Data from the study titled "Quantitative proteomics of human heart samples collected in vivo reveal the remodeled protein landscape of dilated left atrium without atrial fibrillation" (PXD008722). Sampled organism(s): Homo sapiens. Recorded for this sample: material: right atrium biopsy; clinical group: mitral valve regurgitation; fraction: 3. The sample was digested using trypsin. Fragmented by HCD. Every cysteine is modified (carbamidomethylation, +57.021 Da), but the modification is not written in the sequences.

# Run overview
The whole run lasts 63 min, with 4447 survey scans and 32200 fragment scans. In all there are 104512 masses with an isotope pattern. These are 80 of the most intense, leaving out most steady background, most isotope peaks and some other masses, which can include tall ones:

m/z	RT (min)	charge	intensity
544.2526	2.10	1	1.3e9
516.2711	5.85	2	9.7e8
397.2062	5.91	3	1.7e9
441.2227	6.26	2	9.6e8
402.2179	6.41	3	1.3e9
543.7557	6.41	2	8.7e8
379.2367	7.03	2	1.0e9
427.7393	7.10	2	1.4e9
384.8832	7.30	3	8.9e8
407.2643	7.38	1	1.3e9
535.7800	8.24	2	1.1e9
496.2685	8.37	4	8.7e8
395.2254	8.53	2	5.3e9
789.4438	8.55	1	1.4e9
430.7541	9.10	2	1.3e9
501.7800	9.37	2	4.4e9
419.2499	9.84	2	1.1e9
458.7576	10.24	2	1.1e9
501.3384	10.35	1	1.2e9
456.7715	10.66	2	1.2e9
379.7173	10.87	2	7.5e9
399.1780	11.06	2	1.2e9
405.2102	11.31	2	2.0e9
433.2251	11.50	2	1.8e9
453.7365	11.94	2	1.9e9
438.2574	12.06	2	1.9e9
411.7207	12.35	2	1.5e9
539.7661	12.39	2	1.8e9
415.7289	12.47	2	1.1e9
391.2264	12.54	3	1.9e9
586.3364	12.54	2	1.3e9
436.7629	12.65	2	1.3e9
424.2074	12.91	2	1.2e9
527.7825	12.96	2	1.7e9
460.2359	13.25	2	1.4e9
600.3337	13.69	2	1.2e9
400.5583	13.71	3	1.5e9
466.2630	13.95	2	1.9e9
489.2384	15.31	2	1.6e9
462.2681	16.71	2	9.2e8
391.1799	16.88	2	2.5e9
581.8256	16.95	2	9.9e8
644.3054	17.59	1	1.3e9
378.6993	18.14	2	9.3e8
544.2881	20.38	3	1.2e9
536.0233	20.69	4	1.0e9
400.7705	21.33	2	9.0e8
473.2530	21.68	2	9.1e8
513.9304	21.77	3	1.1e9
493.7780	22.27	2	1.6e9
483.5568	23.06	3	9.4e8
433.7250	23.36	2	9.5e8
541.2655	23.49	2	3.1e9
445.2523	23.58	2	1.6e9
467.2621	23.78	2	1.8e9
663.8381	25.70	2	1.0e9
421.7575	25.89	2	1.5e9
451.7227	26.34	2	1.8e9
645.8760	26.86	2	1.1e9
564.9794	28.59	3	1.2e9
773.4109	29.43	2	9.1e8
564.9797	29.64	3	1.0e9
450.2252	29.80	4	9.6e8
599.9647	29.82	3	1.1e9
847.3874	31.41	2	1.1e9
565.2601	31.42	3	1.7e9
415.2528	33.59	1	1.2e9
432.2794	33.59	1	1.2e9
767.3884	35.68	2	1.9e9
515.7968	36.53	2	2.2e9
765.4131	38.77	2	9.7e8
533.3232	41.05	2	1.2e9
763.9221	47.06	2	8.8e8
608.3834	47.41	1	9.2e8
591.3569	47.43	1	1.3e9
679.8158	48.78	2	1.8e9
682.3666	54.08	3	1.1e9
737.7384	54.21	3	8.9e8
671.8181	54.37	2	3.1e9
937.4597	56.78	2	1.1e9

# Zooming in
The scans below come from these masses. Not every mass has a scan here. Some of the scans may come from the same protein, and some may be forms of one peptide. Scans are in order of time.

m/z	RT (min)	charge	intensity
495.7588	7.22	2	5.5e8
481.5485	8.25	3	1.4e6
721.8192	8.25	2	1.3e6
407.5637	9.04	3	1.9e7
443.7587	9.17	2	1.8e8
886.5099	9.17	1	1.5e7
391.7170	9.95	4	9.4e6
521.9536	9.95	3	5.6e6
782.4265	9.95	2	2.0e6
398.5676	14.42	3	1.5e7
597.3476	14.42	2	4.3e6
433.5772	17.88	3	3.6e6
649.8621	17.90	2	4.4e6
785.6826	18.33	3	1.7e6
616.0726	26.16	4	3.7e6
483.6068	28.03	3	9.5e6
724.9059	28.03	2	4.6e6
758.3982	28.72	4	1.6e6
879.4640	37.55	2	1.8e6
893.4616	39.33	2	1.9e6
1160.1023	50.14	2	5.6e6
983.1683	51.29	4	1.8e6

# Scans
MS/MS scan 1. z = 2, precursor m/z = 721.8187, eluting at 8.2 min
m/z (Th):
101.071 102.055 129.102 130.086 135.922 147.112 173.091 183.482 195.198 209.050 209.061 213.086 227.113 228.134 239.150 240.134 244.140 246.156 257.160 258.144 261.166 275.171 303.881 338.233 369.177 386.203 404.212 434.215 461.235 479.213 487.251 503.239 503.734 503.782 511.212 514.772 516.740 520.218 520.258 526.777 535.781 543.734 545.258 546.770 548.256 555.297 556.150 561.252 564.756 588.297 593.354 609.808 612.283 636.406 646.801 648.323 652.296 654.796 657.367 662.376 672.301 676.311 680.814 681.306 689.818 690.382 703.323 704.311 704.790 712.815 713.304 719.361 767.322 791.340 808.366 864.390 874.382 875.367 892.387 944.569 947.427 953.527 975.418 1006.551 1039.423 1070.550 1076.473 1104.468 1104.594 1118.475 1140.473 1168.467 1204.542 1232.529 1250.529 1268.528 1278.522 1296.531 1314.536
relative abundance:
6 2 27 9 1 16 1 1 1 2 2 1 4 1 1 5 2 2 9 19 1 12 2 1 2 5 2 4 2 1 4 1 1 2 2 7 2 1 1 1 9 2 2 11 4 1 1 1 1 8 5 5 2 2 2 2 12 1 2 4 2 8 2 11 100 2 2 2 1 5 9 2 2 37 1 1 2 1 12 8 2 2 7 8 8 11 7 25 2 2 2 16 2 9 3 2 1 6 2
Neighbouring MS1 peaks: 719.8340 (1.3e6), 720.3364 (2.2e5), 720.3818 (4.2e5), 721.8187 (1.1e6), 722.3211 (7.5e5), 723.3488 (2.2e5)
Likeliest peptide: SRW[+3.9949]NQDTM[+15.9949]EQK [probable, 90%]
Source protein: Splicing factor 1 (SF1, Q15637)
Identified fragments:
  101.071 imm(Q)
  102.055 imm(E)
  129.102 y1-H2O
  130.086 y1-NH3
  147.112 y1
  227.113 b2-NH3
  244.140 b2
  257.160 y2-H2O
  258.144 y2-NH3
  275.171 y2
  386.203 y3-H2O
  404.212 y3
  434.215 b3
  487.251 y4-CH4SO
  511.212 b8-H2O++
  520.218 b8++
  520.258 a4
  548.256 b4
  588.297 y5-CH4SO
  648.323 a5
  652.296 y5
  676.311 b5
  689.818 prec-CH4SO++
  703.323 y6-CH4SO
  712.815 prec-H2O++
  713.304 prec-NH3++
  767.322 y6
  791.340 b6
  864.390 a7
  874.382 b7-H2O
  875.367 b7-NH3
  892.387 b7
  1039.423 b8
  1104.468 b9-CH4SO
  1140.473 a9
  1168.467 b9
  1232.529 b10-CH4SO
  1268.528 a10
  1278.522 b10-H2O
  1296.531 b10

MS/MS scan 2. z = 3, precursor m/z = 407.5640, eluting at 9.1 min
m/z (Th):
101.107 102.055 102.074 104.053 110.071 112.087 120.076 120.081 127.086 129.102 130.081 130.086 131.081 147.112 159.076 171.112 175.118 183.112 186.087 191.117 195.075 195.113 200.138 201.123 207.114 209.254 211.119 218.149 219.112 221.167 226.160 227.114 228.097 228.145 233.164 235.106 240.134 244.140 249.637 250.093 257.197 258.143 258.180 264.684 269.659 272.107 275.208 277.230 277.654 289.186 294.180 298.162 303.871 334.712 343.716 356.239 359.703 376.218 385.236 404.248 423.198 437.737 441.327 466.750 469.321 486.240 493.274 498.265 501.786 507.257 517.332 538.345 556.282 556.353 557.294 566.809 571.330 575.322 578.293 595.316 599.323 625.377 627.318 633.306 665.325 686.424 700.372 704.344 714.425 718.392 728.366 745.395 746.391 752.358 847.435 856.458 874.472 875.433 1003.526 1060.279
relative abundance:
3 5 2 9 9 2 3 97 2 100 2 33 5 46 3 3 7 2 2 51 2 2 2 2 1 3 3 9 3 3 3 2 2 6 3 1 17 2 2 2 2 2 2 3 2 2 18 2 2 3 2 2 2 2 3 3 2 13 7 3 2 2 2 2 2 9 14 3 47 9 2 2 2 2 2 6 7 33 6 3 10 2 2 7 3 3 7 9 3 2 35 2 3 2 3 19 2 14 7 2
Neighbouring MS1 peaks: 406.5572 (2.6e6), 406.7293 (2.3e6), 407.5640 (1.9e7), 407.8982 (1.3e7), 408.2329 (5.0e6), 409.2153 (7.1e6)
Likeliest peptide: ARKLSSAMSAAK [confident, 99%]
Source protein: Malate dehydrogenase, cytoplasmic (MDH1, P40925)
Identified fragments:
  101.107 imm(K)
  104.053 imm(M)
  112.087 imm(R-NH3)
  129.102 y1-H2O
  130.086 y1-NH3
  147.112 y1
  200.138 y2-H2O
  201.123 y2-NH3
  211.119 b2-NH3
  218.149 y2
  226.160 b4-H2O++
  228.145 b2
  289.186 y3
  356.239 b3
  376.218 y4
  441.327 a4
  466.750 b9++
  469.321 b4
  507.257 y5
  538.345 b5-H2O
  556.353 b5
  566.809 y11-NH3++
  575.322 y11++
  578.293 y6
  625.377 b6-H2O
  665.325 y7
  686.424 a7
  714.425 b7
  752.358 y8
  847.435 y9-H2O
  1003.526 b10

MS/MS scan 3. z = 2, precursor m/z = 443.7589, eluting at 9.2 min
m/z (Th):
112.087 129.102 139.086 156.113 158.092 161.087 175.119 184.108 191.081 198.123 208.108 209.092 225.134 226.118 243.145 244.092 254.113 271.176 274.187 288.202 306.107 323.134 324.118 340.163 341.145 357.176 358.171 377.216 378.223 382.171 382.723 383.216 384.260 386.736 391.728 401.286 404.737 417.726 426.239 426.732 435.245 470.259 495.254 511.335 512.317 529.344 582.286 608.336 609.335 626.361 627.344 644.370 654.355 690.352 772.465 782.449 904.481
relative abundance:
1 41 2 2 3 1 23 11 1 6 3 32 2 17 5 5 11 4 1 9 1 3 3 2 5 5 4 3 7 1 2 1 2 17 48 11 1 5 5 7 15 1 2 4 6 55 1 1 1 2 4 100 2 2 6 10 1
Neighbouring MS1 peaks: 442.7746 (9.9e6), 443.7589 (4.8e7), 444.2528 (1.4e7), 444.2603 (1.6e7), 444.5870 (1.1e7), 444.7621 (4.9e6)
Likeliest peptide: NKDQLIR [confident, 99%]
Source protein: ATP synthase mitochondrial F1 complex assembly factor 2 (ATPAF2, Q8N5M1)
Identified fragments:
  112.087 imm(R-NH3)
  158.092 y1-NH3
  175.119 y1
  225.134 b2-H2O
  226.118 b2-NH3
  243.145 b2
  244.092 int. DQ
  271.176 y2-NH3
  288.202 y2
  340.163 b3-H2O
  341.145 b3-NH3
  357.176 int. DQL
  358.171 b3
  378.223 y6-NH3++
  384.260 y3-NH3
  386.736 y6++
  401.286 y3
  435.245 prec-NH3++
  470.259 int. DQLI
  511.335 y4-H2O
  512.317 y4-NH3
  529.344 y4
  582.286 b5-NH3
  626.361 y5-H2O
  627.344 y5-NH3
  644.370 y5
  772.465 y6

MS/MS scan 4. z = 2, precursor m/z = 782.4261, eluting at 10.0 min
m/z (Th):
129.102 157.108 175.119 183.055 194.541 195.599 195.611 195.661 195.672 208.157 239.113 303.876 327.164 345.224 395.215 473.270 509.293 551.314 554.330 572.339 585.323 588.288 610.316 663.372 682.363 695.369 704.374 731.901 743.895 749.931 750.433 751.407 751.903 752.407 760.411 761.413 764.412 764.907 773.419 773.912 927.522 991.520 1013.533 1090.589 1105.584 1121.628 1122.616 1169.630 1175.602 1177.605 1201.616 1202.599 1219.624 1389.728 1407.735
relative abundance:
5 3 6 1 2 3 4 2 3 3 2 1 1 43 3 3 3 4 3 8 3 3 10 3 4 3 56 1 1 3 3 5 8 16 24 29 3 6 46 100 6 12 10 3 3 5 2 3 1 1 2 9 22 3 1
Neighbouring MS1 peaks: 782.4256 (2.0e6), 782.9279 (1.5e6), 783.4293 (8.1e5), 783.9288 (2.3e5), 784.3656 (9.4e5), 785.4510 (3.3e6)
Likeliest peptide: THRRPGAVATGDIGR [probable, 90%]
Source protein: Large ribosomal subunit protein uL3m (MRPL3, P09001)
Identified fragments:
  157.108 y1-H2O
  175.119 y1
  239.113 b2
  345.224 y3
  395.215 b3
  551.314 b4
  585.323 y12++
  610.316 b12++
  663.372 y13++
  695.369 b14++
  731.901 y14++
  773.419 prec-H2O++
  773.912 prec-NH3++
  1013.533 y11
  1169.630 y12
  1201.616 b12-H2O
  1202.599 b12-NH3
  1219.624 b12
  1389.728 b14

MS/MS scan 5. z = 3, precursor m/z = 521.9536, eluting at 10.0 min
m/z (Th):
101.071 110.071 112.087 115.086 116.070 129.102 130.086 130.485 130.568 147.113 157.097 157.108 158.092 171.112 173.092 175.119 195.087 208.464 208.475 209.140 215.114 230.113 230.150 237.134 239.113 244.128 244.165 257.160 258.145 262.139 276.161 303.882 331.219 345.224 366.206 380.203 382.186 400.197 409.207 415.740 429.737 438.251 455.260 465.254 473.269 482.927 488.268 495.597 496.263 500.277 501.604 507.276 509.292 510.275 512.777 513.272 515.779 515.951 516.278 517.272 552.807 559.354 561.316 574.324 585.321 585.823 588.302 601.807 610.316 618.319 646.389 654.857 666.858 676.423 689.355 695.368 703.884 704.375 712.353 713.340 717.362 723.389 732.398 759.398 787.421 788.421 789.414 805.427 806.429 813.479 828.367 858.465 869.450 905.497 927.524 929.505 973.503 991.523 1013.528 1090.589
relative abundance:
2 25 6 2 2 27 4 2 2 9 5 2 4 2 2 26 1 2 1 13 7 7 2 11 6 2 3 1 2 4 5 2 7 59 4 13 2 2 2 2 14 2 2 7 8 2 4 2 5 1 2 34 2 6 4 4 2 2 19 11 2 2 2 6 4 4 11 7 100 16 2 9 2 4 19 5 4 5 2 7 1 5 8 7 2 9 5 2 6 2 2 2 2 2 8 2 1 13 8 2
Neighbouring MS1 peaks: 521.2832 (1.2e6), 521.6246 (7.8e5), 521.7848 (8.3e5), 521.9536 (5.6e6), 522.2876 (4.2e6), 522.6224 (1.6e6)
The same neutral mass as scan 4, in a different charge state and at about the same time. Shared peaks include scan 4's b2, b12++, b14++, y1, y3, y11 and y12++.
Likeliest peptide: THRRPGAVATGDIGR [confident, 99%]
Source protein: Large ribosomal subunit protein uL3m (MRPL3, P09001)
Identified fragments:
  110.071 imm(H)
  112.087 imm(R-NH3)
  157.108 y1-H2O
  158.092 y1-NH3
  171.112 int. AV
  173.092 int. AT
  175.119 y1
  215.114 y2-NH3
  230.113 int. ATG
  239.113 b2
  276.161 b4++
  345.224 y3
  380.203 b7-NH3++
  429.737 b8-NH3++
  438.251 b8++
  465.254 b9-NH3++
  488.268 y14+++
  507.276 y11++
  515.779 b10-NH3++
  515.951 prec-H2O+++
  516.278 prec-NH3+++
  517.272 y5
  552.807 b11++
  585.321 y12++
  585.823 y12++ 13C
  601.807 b12-NH3++
  610.316 b12++
  618.319 y6
  654.857 y13-NH3++
  666.858 b13++
  689.355 y7
  695.368 b14++
  723.389 y14-NH3++
  759.398 b7-NH3
  788.421 y8
  858.465 b8-NH3
  929.505 b9-NH3
  1013.528 y11

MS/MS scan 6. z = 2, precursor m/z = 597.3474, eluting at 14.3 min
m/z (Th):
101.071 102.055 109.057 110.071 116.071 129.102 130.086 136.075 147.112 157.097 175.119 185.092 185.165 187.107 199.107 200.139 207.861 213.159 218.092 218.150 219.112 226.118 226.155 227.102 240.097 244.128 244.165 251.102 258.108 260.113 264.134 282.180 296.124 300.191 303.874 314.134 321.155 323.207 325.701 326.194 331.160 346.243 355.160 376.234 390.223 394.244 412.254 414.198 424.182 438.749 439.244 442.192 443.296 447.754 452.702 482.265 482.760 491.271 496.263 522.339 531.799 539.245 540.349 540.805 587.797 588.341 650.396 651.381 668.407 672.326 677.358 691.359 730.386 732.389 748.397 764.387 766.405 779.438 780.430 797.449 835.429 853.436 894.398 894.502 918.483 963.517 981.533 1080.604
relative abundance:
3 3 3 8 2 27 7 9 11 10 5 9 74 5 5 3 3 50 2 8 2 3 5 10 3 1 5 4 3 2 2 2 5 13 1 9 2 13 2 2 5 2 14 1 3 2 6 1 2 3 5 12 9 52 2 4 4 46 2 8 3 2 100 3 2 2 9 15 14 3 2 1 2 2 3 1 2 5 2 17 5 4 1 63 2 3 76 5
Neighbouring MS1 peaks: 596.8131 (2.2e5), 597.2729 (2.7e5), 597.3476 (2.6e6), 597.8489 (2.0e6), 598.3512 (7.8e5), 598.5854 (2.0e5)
Likeliest peptide: LVSPEQPPKAK [confident, 99%]
Source protein: Band 4.1-like protein 2 (EPB41L2, O43491)
Identified fragments:
  101.071 imm(Q)
  102.055 imm(E)
  129.102 y1-H2O
  130.086 y1-NH3
  147.112 y1
  157.097 int. SP-CO
  185.092 int. SP
  185.165 a2
  187.107 int. VS
  199.107 int. PE-CO
  200.139 y2-H2O
  213.159 b2
  218.150 y2
  226.118 int. QP
  226.155 int. PK
  227.102 int. PE
  240.097 int. EQ-H2O
  258.108 int. EQ
  282.180 b3-H2O
  296.124 int. SPE-H2O
  300.191 b3
  314.134 int. SPE
  323.207 int. PPK
  326.194 y6-NH3++
  346.243 y3
  355.160 int. PEQ
  390.223 y7-H2O++
  394.244 int. PPKA
  438.749 y8-H2O++
  439.244 y8-NH3++
  442.192 int. SPEQ
  443.296 y4
  447.754 y8++
  482.265 y9-H2O++
  482.760 y9-NH3++
  491.271 y9++
  531.799 y10-H2O++
  540.349 y5
  540.805 y10++
  588.341 prec-H2O++
  651.381 y6-NH3
  668.407 y6
  677.358 int. PEQPPK
  779.438 y7-H2O
  780.430 y7-NH3
  797.449 y7
  894.502 y8
  963.517 y9-H2O
  981.533 y9
  1080.604 y10

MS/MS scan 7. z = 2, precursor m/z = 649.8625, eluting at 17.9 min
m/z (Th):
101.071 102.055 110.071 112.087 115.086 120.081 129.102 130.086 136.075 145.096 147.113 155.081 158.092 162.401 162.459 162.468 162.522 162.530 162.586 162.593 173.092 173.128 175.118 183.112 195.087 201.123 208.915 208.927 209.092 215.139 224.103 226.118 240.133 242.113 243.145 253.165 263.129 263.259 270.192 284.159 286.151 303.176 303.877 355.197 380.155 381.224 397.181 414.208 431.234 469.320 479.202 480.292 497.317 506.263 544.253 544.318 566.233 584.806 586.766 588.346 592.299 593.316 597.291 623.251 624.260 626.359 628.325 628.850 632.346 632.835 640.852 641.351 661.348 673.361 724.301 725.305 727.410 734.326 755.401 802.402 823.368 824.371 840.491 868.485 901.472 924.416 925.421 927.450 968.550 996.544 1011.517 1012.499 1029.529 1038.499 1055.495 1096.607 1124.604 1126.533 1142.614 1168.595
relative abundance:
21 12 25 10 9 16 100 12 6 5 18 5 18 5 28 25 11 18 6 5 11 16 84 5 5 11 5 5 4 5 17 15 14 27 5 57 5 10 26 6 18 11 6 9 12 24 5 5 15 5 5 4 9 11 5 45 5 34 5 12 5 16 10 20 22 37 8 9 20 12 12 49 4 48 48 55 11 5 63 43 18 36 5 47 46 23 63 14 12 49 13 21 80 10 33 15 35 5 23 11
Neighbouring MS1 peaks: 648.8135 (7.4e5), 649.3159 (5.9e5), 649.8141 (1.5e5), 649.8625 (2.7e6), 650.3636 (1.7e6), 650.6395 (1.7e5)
Likeliest peptide: LRQVEELQQR [confident, 99%]
Source protein: Partner of Y14 and mago (PYM1, Q9BRP8)
Identified fragments:
  101.071 imm(Q)
  102.055 imm(E)
  112.087 imm(R-NH3)
  158.092 y1-NH3
  175.118 y1
  253.165 b2-NH3
  270.192 b2
  286.151 y2-NH3
  303.176 y2
  381.224 b3-NH3
  414.208 y3-NH3
  431.234 y3
  469.320 a4
  480.292 b4-NH3
  497.317 b4
  506.263 y8-H2O++
  544.318 y4
  584.806 y9-NH3++
  593.316 y9++
  626.359 b5
  640.852 prec-H2O++
  641.351 prec-NH3++
  673.361 y5
  727.410 a6
  755.401 b6
  802.402 y6
  840.491 a7
  868.485 b7
  901.472 y7
  968.550 a8
  996.544 b8
  1011.517 y8-H2O
  1012.499 y8-NH3
  1029.529 y8
  1096.607 a9
  1124.604 b9
  1168.595 y9-NH3
Apparently also in the isolation window: ATSITVTGSGSCR (2+, m/z 648.81): b2 173.092, y4 479.202, y5 566.233, y6 623.251, y7 724.301, y8 823.368, y9 924.416

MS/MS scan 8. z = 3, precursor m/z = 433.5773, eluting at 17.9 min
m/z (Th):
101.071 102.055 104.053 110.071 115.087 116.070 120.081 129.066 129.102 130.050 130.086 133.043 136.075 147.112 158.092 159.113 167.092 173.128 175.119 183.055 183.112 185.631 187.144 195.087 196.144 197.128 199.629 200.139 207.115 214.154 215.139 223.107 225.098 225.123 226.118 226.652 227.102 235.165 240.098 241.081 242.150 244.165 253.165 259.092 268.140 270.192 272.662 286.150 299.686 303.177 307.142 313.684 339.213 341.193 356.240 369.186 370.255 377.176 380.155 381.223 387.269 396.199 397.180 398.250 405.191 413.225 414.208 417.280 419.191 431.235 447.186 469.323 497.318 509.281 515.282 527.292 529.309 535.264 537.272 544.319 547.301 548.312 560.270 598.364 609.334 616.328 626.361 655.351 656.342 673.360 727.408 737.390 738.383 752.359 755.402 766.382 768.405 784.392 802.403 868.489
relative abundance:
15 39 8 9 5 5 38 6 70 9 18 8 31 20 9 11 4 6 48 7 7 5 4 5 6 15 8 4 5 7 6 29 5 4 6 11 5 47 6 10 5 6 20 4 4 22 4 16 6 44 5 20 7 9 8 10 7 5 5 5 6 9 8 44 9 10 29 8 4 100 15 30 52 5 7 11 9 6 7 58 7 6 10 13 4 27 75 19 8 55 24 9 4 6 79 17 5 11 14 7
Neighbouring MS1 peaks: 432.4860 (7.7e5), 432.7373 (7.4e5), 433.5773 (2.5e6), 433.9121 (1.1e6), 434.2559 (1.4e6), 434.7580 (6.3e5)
The same neutral mass as scan 7, at another charge and at about the same time. Recurring here: scan 7's b6, b7, y1, y2, y3, y4, y5 and y6.
Likeliest peptide: LRQVEELQQR [confident, 99%]
Source protein: Partner of Y14 and mago (PYM1, Q9BRP8)
Identified fragments:
  101.071 imm(Q)
  102.055 imm(E)
  158.092 y1-NH3
  175.119 y1
  199.629 b3++
  214.154 int. LQ-CO
  241.081 int. EE-H2O
  242.150 int. LQ
  253.165 b2-NH3
  259.092 int. EE
  270.192 b2
  272.662 y4++
  286.150 y2-NH3
  303.177 y2
  313.684 b5++
  370.255 a3
  381.223 b3-NH3
  398.250 b3
  413.225 y3-H2O
  414.208 y3-NH3
  431.235 y3
  469.323 a4
  497.318 b4
  527.292 y4-NH3
  544.319 y4
  598.364 a5
  609.334 b5-NH3
  626.361 b5
  655.351 y5-H2O
  673.360 y5
  727.408 a6
  737.390 b6-H2O
  738.383 b6-NH3
  755.402 b6
  784.392 y6-H2O
  802.403 y6
  868.489 b7

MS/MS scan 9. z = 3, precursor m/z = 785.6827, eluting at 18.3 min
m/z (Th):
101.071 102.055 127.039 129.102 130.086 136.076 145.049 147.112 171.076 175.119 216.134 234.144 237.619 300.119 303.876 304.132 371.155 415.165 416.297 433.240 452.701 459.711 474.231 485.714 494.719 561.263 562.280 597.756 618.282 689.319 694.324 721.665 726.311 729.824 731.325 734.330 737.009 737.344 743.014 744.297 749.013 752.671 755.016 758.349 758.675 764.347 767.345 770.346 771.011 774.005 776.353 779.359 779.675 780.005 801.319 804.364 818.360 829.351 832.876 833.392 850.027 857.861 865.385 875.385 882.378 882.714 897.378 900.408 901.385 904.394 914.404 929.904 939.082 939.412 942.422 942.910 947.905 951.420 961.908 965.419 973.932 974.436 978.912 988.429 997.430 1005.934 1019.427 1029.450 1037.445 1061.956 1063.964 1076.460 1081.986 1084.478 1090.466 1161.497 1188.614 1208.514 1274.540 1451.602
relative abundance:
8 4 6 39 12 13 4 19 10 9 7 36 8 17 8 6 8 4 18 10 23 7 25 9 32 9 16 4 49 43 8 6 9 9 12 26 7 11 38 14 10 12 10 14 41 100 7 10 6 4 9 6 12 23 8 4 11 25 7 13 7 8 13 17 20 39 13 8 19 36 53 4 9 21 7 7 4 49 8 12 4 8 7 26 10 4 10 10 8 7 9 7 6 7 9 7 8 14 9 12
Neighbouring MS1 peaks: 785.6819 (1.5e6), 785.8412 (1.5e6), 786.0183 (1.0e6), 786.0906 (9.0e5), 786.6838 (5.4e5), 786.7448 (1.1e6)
Likeliest peptide: no confident match

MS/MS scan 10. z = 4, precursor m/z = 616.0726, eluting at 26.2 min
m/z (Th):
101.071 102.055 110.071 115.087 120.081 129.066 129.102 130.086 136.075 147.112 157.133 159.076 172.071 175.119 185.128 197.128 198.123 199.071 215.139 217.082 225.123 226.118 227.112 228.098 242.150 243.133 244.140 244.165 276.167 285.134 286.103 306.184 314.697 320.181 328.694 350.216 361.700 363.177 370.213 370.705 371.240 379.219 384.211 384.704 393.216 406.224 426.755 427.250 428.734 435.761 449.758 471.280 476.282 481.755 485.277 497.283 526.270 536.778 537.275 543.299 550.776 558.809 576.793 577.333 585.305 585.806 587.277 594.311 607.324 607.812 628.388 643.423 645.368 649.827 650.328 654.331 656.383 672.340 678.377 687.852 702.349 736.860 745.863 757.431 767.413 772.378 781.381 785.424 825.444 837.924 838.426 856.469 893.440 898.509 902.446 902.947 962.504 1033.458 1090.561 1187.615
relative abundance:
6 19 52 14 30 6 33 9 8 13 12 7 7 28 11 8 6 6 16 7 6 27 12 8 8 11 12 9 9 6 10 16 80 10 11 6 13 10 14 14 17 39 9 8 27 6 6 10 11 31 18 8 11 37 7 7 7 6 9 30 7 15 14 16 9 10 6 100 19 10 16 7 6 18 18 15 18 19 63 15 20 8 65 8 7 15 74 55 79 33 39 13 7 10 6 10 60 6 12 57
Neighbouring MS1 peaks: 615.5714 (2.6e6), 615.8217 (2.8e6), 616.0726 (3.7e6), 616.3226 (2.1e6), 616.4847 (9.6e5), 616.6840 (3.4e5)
Likeliest peptide: SRKGNIELASSEPQHFTTTVTR with an M+2 precursor [confident, 99%]
Source protein: LIM and calponin homology domains-containing protein 1 (LIMCH1, Q9UPQ0)
Identified fragments:
  101.071 imm(Q)
  102.055 imm(E)
  110.071 imm(H)
  120.081 imm(F)
  157.133 int. LA-CO
  159.076 int. AS
  172.071 int. GN
  175.119 y1
  185.128 int. LA
  198.123 int. PQ-CO
  199.071 int. SE-H2O
  215.139 int. IE-CO
  217.082 int. SE
  225.123 int. IE-H2O
  226.118 int. PQ
  227.112 b2-NH3
  243.133 int. IE
  244.140 b2
  276.167 y2
  285.134 int. HF
  320.181 b6-NH3++
  328.694 b6++
  363.177 int. PQH
  384.211 b7-H2O++
  384.704 b7-NH3++
  393.216 b7++
  449.758 b8++
  476.282 y4
  481.755 y8++
  485.277 b9++
  526.270 b5-NH3
  536.778 y9-H2O++
  537.275 y9-NH3++
  543.299 b5
  577.333 y5
  585.305 y10-H2O++
  585.806 y10-H2O++ 13C
  594.311 y10++
  628.388 a6
  649.827 y11-H2O++
  650.328 y11-H2O++ 13C
  656.383 b6
  678.377 y6
  702.349 y12++
  736.860 y13-H2O++
  745.863 y13++
  757.431 a7
  767.413 b7-H2O
  772.378 y14-H2O++
  781.381 y14++
  785.424 b7
  825.444 y7
  837.924 y15++
  838.426 y15++ 13C
  893.440 y16-H2O++
  898.509 b8
  902.446 y16++
  902.947 y16++ 13C
  962.504 y8
  1090.561 y9
  1187.615 y10

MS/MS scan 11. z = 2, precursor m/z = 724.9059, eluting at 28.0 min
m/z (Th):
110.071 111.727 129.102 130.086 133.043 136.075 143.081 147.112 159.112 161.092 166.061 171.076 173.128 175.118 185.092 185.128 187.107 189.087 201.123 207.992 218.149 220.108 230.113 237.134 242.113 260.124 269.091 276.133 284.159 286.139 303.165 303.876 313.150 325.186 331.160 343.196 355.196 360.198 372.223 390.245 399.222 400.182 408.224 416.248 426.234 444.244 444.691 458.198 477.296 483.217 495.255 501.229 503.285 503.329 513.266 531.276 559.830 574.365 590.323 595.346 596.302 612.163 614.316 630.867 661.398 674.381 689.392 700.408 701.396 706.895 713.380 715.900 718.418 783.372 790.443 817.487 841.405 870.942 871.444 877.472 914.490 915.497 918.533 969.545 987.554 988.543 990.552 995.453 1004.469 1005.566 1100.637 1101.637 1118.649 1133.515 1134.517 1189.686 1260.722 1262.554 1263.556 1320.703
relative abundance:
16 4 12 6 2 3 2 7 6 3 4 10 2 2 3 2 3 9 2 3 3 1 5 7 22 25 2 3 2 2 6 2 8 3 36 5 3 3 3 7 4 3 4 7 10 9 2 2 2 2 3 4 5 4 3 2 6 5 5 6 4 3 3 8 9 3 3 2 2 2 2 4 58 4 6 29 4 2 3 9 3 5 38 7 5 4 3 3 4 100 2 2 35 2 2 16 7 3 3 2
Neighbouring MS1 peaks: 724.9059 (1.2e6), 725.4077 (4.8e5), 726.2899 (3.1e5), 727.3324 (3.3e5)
Likeliest peptide: TSAALSTVGSAISRK [confident, 99%]
Source protein: Tumor protein D54 (TPD52L2, O43399)
Identified fragments:
  129.102 y1-H2O
  130.086 y1-NH3
  143.081 int. AA
  147.112 y1
  161.092 a2
  171.076 b2-H2O
  173.128 int. LS-CO
  185.128 int. AL
  189.087 b2
  201.123 int. LS
  230.113 int. SAA
  242.113 b3-H2O
  260.124 b3
  303.165 a4
  313.150 b4-H2O
  331.160 b4
  343.196 int. SAAL
  390.245 y3
  416.248 a5
  426.234 b5-H2O
  444.244 b5
  503.285 y10++
  503.329 y4
  513.266 b6-H2O
  531.276 b6
  559.830 y11++
  574.365 y5
  595.346 y12++
  614.316 b7-H2O
  630.867 y13++
  661.398 y6
  674.381 y14++
  700.408 y7-H2O
  701.396 y7-NH3
  713.380 b8-H2O
  715.900 prec-H2O++
  718.418 y7
  817.487 y8
  918.533 y9
  987.554 y10-H2O
  988.543 y10-NH3
  1005.566 y10
  1100.637 y11-H2O
  1101.637 y11-H2O 13C
  1118.649 y11
  1189.686 y12
  1260.722 y13

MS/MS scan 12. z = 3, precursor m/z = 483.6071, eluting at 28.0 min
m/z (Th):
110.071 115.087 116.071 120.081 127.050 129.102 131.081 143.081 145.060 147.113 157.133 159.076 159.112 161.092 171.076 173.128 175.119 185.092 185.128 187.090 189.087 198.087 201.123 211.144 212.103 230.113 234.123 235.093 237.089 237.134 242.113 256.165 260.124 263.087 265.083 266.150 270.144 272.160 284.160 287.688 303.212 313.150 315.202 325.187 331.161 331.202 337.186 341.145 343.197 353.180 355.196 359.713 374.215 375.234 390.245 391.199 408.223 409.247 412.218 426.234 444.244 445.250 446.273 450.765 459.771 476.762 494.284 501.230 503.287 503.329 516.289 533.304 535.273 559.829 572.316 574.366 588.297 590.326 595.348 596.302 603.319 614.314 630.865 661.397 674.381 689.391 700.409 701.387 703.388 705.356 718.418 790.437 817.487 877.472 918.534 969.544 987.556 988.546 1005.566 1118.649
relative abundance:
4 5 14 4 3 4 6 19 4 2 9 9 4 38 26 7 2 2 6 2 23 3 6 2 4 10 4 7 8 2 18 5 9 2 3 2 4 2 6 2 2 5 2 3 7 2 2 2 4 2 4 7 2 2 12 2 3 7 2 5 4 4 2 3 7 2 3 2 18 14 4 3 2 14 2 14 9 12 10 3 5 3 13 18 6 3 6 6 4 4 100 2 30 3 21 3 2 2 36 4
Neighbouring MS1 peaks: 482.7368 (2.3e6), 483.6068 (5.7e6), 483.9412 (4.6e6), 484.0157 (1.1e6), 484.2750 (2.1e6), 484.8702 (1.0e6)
Same neutral mass as scan 11, in a different charge state and at about the same time. Shared peaks include scan 11's y9, y10, y10++, y11, y11++, y12++, y13++ and y14++.
Likeliest peptide: TSAALSTVGSAISRK [confident, 99%]
Source protein: Tumor protein D54 (TPD52L2, O43399)
Identified fragments:
  115.087 int. AA-CO
  127.050 int. GS-H2O
  129.102 y1-H2O
  131.081 int. SA-CO
  143.081 int. AA
  145.060 int. GS
  147.113 y1
  157.133 int. AL-CO
  159.076 int. SA
  161.092 a2
  171.076 b2-H2O
  173.128 int. LS-CO
  185.128 int. AL
  189.087 b2
  201.123 int. LS
  212.103 int. SAA-H2O
  230.113 int. SAA
  242.113 b3-H2O
  256.165 int. AAL
  260.124 b3
  272.160 int. ALS
  287.688 y5++
  303.212 y2
  313.150 b4-H2O
  331.161 b4
  331.202 y6++
  343.197 int. SAAL
  359.713 y7++
  390.245 y3
  409.247 y8++
  426.234 b5-H2O
  444.244 b5
  450.765 y9-H2O++
  459.771 y9++
  494.284 y10-H2O++
  503.287 y10++
  503.329 y4
  559.829 y11++
  574.366 y5
  595.348 y12++
  614.314 b7-H2O
  630.865 y13++
  661.397 y6
  674.381 y14++
  700.409 y7-H2O
  701.387 y7-NH3
  718.418 y7
  817.487 y8
  918.534 y9
  987.556 y10-H2O
  988.546 y10-NH3
  1005.566 y10
  1118.649 y11

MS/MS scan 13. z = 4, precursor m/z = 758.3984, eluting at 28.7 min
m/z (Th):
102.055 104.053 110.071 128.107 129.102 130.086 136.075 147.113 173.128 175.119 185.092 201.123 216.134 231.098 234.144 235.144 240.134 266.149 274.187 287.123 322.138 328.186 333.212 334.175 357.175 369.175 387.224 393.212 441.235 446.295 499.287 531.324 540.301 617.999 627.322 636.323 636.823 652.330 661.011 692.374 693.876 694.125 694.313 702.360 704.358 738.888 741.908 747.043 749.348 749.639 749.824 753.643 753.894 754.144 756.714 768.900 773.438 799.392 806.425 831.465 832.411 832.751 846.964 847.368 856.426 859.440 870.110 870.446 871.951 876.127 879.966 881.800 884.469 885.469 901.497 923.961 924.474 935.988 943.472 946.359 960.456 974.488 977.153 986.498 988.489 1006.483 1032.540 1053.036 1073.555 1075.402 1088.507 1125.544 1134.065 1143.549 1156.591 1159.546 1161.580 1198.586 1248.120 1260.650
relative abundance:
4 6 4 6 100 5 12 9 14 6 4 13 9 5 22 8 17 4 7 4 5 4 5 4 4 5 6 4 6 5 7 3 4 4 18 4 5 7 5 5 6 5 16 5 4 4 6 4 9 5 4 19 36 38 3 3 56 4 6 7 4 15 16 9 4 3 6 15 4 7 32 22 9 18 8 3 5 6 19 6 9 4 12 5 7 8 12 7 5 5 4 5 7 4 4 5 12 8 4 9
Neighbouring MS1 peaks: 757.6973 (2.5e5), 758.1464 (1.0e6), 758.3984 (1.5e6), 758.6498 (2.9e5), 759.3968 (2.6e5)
Likeliest peptide: EEKPSVSKEEKPSVSKVEMQPTELVSK with an M+1 precursor [confident, 99%]
Source protein: Band 4.1-like protein 2 (EPB41L2, O43491)
Identified fragments:
  102.055 a1
  104.053 imm(M)
  129.102 y1-H2O
  130.086 y1-NH3
  147.113 y1
  185.092 b3-H2O++
  216.134 y2-H2O
  231.098 a2
  234.144 y2
  333.212 y3
  369.175 b3-H2O
  387.224 y7++
  441.235 int. PTEL
  446.295 y4
  499.287 int. PSVSK
  540.301 int. PTELV
  627.322 b11-H2O++
  636.323 b11++
  636.823 b11++ 13C
  652.330 b6-H2O
  753.643 prec-H2O++++
  753.894 prec-NH3++++
  754.144 prec-NH3++++ 13C
  768.900 b14-H2O++
  773.438 y7
  879.966 y16++
  881.800 y24+++
  884.469 y8-NH3
  885.469 b8
  901.497 y8
  1032.540 y9
  1125.544 b10-H2O
  1143.549 b10
  1161.580 y10
  1260.650 y11

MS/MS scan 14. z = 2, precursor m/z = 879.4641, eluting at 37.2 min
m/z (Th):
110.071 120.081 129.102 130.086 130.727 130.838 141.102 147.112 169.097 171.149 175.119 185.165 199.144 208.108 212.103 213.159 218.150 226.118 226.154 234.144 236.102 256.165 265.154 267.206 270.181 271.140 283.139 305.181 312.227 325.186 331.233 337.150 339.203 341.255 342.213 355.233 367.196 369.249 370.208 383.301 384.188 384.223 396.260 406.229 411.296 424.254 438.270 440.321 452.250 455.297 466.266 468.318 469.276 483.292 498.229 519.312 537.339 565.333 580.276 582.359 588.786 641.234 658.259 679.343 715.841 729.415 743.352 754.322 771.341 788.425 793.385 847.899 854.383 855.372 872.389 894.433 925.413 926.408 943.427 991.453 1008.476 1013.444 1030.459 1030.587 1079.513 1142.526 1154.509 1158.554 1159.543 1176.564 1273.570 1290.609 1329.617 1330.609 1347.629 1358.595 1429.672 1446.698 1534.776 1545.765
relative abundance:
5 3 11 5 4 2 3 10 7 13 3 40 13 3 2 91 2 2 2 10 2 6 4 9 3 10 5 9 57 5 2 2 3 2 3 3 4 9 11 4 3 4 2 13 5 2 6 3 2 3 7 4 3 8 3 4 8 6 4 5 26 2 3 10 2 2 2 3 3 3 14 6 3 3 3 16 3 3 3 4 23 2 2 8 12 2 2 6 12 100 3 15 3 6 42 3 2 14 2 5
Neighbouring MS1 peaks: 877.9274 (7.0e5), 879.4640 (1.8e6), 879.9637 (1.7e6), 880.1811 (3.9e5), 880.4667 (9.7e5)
Likeliest peptide: VIVVGNPANTNCLTASK [confident, 99%]
Source protein: Malate dehydrogenase, cytoplasmic (MDH1, P40925)
Identified fragments:
  129.102 y1-H2O
  130.086 y1-NH3
  141.102 int. PA-CO
  147.112 y1
  169.097 int. PA
  171.149 int. VV-CO
  185.165 a2
  199.144 int. VV
  212.103 int. NP
  213.159 b2
  234.144 y2
  256.165 int. VVG
  271.140 int. VGN
  283.139 int. NPA
  305.181 y3
  312.227 b3
  369.249 int. IVVG
  370.208 int. VVGN
  383.301 a4
  384.188 int. PANT
  406.229 y4
  411.296 b4
  440.321 a5
  468.318 b5
  498.229 int. PANTN
  519.312 y5
  565.333 b6-NH3
  580.276 y11-NH3++
  582.359 b6
  588.786 y11++
  658.259 int. PANTNC
  679.343 y6
  793.385 y7
  894.433 y8
  991.453 y9-NH3
  1008.476 y9
  1079.513 y10
  1158.554 y11-H2O
  1159.543 y11-NH3
  1176.564 y11
  1273.570 y12-NH3
  1290.609 y12
  1329.617 y13-H2O
  1330.609 y13-NH3
  1347.629 y13
  1429.672 y14-NH3
  1446.698 y14
  1545.765 y15

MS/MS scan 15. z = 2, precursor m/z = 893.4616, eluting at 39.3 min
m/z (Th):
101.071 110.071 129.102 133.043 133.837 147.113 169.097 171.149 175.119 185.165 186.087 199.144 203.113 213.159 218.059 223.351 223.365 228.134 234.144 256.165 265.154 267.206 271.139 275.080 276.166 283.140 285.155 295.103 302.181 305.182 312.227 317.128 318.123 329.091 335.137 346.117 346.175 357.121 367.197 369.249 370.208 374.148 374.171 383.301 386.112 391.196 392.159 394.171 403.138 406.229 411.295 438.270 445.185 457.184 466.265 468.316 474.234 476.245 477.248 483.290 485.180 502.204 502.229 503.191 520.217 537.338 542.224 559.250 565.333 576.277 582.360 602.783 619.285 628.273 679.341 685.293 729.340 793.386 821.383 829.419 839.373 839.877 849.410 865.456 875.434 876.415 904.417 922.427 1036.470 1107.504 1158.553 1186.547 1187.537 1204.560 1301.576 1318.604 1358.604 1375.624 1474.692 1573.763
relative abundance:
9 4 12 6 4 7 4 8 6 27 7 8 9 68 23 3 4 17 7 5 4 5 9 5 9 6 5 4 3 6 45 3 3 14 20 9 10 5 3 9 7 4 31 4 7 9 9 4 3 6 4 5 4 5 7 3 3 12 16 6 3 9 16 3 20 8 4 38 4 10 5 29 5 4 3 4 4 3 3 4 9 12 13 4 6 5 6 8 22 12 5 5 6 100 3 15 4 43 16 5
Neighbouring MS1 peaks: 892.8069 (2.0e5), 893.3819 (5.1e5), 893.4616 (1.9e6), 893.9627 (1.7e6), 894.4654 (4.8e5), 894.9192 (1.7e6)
Against scan 14, this peptide measures about 27.99 Da heavier. Recurring here: scan 14's b5, b6, y1, y2, y3, y4, y6 and y7. Shifted by that mass, divided by the ion's charge: that scan's y8 to 922.427, y9 to 1036.470, y10 to 1107.504, y11 to 1204.560, y11++ to 602.783.
Likeliest peptide: VIVVGNPANT[+27.9949]NCLTASK [probable, 90%]
Source protein: Malate dehydrogenase, cytoplasmic (MDH1, P40925)
Identified fragments:
  129.102 y1-H2O
  133.043 imm(C(cam))
  147.113 y1
  169.097 int. PA
  171.149 int. VV-CO
  185.165 a2
  186.087 int. AN
  199.144 int. VV
  213.159 b2
  234.144 y2
  256.165 int. VVG
  271.139 int. VGN
  275.080 int. NC
  283.140 int. NPA
  305.182 y3
  312.227 b3
  369.249 int. IVVG
  370.208 int. VVGN
  383.301 a4
  406.229 y4
  411.295 b4
  468.316 b5
  565.333 b6-NH3
  582.360 b6
  602.783 y11++
  679.341 y6
  729.340 y14-NH3++
  793.386 y7
  904.417 y8-H2O
  922.427 y8
  1036.470 y9
  1107.504 y10
  1186.547 y11-H2O
  1187.537 y11-NH3
  1204.560 y11
  1301.576 y12-NH3
  1318.604 y12
  1358.604 y13-NH3
  1375.624 y13
  1474.692 y14
  1573.763 y15

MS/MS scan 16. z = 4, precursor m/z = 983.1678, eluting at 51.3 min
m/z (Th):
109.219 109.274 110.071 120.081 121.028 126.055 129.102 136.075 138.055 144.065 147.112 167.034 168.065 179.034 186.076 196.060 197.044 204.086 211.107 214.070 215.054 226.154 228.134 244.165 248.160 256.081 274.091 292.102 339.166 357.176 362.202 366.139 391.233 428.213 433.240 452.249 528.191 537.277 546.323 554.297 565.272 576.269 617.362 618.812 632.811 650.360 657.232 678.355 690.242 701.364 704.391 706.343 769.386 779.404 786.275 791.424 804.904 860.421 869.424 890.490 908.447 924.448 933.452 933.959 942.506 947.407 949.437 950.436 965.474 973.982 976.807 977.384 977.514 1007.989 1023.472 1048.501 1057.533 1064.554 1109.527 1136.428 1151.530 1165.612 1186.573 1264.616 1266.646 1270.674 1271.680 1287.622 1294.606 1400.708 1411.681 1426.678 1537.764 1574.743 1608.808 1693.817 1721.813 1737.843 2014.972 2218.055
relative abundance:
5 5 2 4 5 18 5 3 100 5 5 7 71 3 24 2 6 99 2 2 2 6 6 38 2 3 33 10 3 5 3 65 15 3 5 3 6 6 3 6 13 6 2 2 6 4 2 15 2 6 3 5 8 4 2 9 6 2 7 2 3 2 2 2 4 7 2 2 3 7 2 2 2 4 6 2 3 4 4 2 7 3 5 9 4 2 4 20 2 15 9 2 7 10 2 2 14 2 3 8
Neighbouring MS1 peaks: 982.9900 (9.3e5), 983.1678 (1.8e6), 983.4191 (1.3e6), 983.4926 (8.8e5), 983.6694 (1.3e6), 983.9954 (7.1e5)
Likeliest peptide: VIDFN[+1913.6770]CTTSSVSSALANTK with an M+1 precursor [probable, 90%]
Source protein: Histidine-rich glycoprotein (HRG, P04196)
Identified fragments:
  120.081 imm(F)
  129.102 y1-H2O
  138.055 HexNAc fragment oxonium
  144.065 HexNAc fragment oxonium
  147.112 y1
  168.065 HexNAc-2H2O oxonium
  186.076 HexNAc-H2O oxonium
  204.086 HexNAc oxonium
  248.160 y2
  274.091 NeuAc-H2O oxonium
  292.102 NeuAc oxonium
  362.202 y3
  366.139 HexHexNAc oxonium
  433.240 y4
  528.191 Hex2HexNAc oxonium
  546.323 y5
  617.362 y6
  657.232 HexHexNAcNeuAc oxonium
  704.391 y7
  791.424 y8
  890.490 y9
  977.514 y10
  1007.989 Y0++
  1064.554 y11
  1109.527 Y1++
  1165.612 y12
  1266.646 y13
  1426.678 y14
  2014.972 Y0
  2218.055 Y1

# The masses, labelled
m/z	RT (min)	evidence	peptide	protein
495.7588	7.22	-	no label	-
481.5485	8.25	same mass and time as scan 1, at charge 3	SRW[+3.9949]NQDTM[+15.9949]EQK	SF1
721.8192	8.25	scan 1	SRW[+3.9949]NQDTM[+15.9949]EQK	SF1
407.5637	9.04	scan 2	ARKLSSAMSAAK	MDH1
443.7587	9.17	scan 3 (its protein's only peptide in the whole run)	NKDQLIR	ATPAF2 (rests on one peptide)
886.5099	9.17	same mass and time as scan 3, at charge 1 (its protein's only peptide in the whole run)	NKDQLIR	ATPAF2 (rests on one peptide)
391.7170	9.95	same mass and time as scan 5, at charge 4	THRRPGAVATGDIGR	MRPL3
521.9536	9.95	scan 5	THRRPGAVATGDIGR	MRPL3
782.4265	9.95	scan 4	THRRPGAVATGDIGR	MRPL3
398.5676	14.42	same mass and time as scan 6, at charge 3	LVSPEQPPKAK	EPB41L2
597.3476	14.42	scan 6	LVSPEQPPKAK	EPB41L2
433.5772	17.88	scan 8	LRQVEELQQR	PYM1
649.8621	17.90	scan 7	LRQVEELQQR	PYM1
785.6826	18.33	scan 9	no label	-
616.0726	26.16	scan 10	SRKGNIELASSEPQHFTTTVTR with an M+2 precursor	LIMCH1
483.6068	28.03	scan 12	TSAALSTVGSAISRK	TPD52L2
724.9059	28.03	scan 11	TSAALSTVGSAISRK	TPD52L2
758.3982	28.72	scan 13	EEKPSVSKEEKPSVSKVEMQPTELVSK with an M+1 precursor	EPB41L2
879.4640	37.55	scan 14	VIVVGNPANTNCLTASK	MDH1
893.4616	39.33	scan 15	VIVVGNPANT[+27.9949]NCLTASK	MDH1
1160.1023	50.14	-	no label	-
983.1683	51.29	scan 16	VIDFN[+1913.6770]CTTSSVSSALANTK with an M+1 precursor	HRG

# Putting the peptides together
- Scans 2, 14 and 15: 2 peptides of Malate dehydrogenase, cytoplasmic (MDH1, P40925). These scans cover residues 126-142 and 237-248 of its 334 residues.
- Scans 6 and 13: 2 peptides of Band 4.1-like protein 2 (EPB41L2, O43491). These scans cover residues 145-171 and 497-507 of its 1005 residues.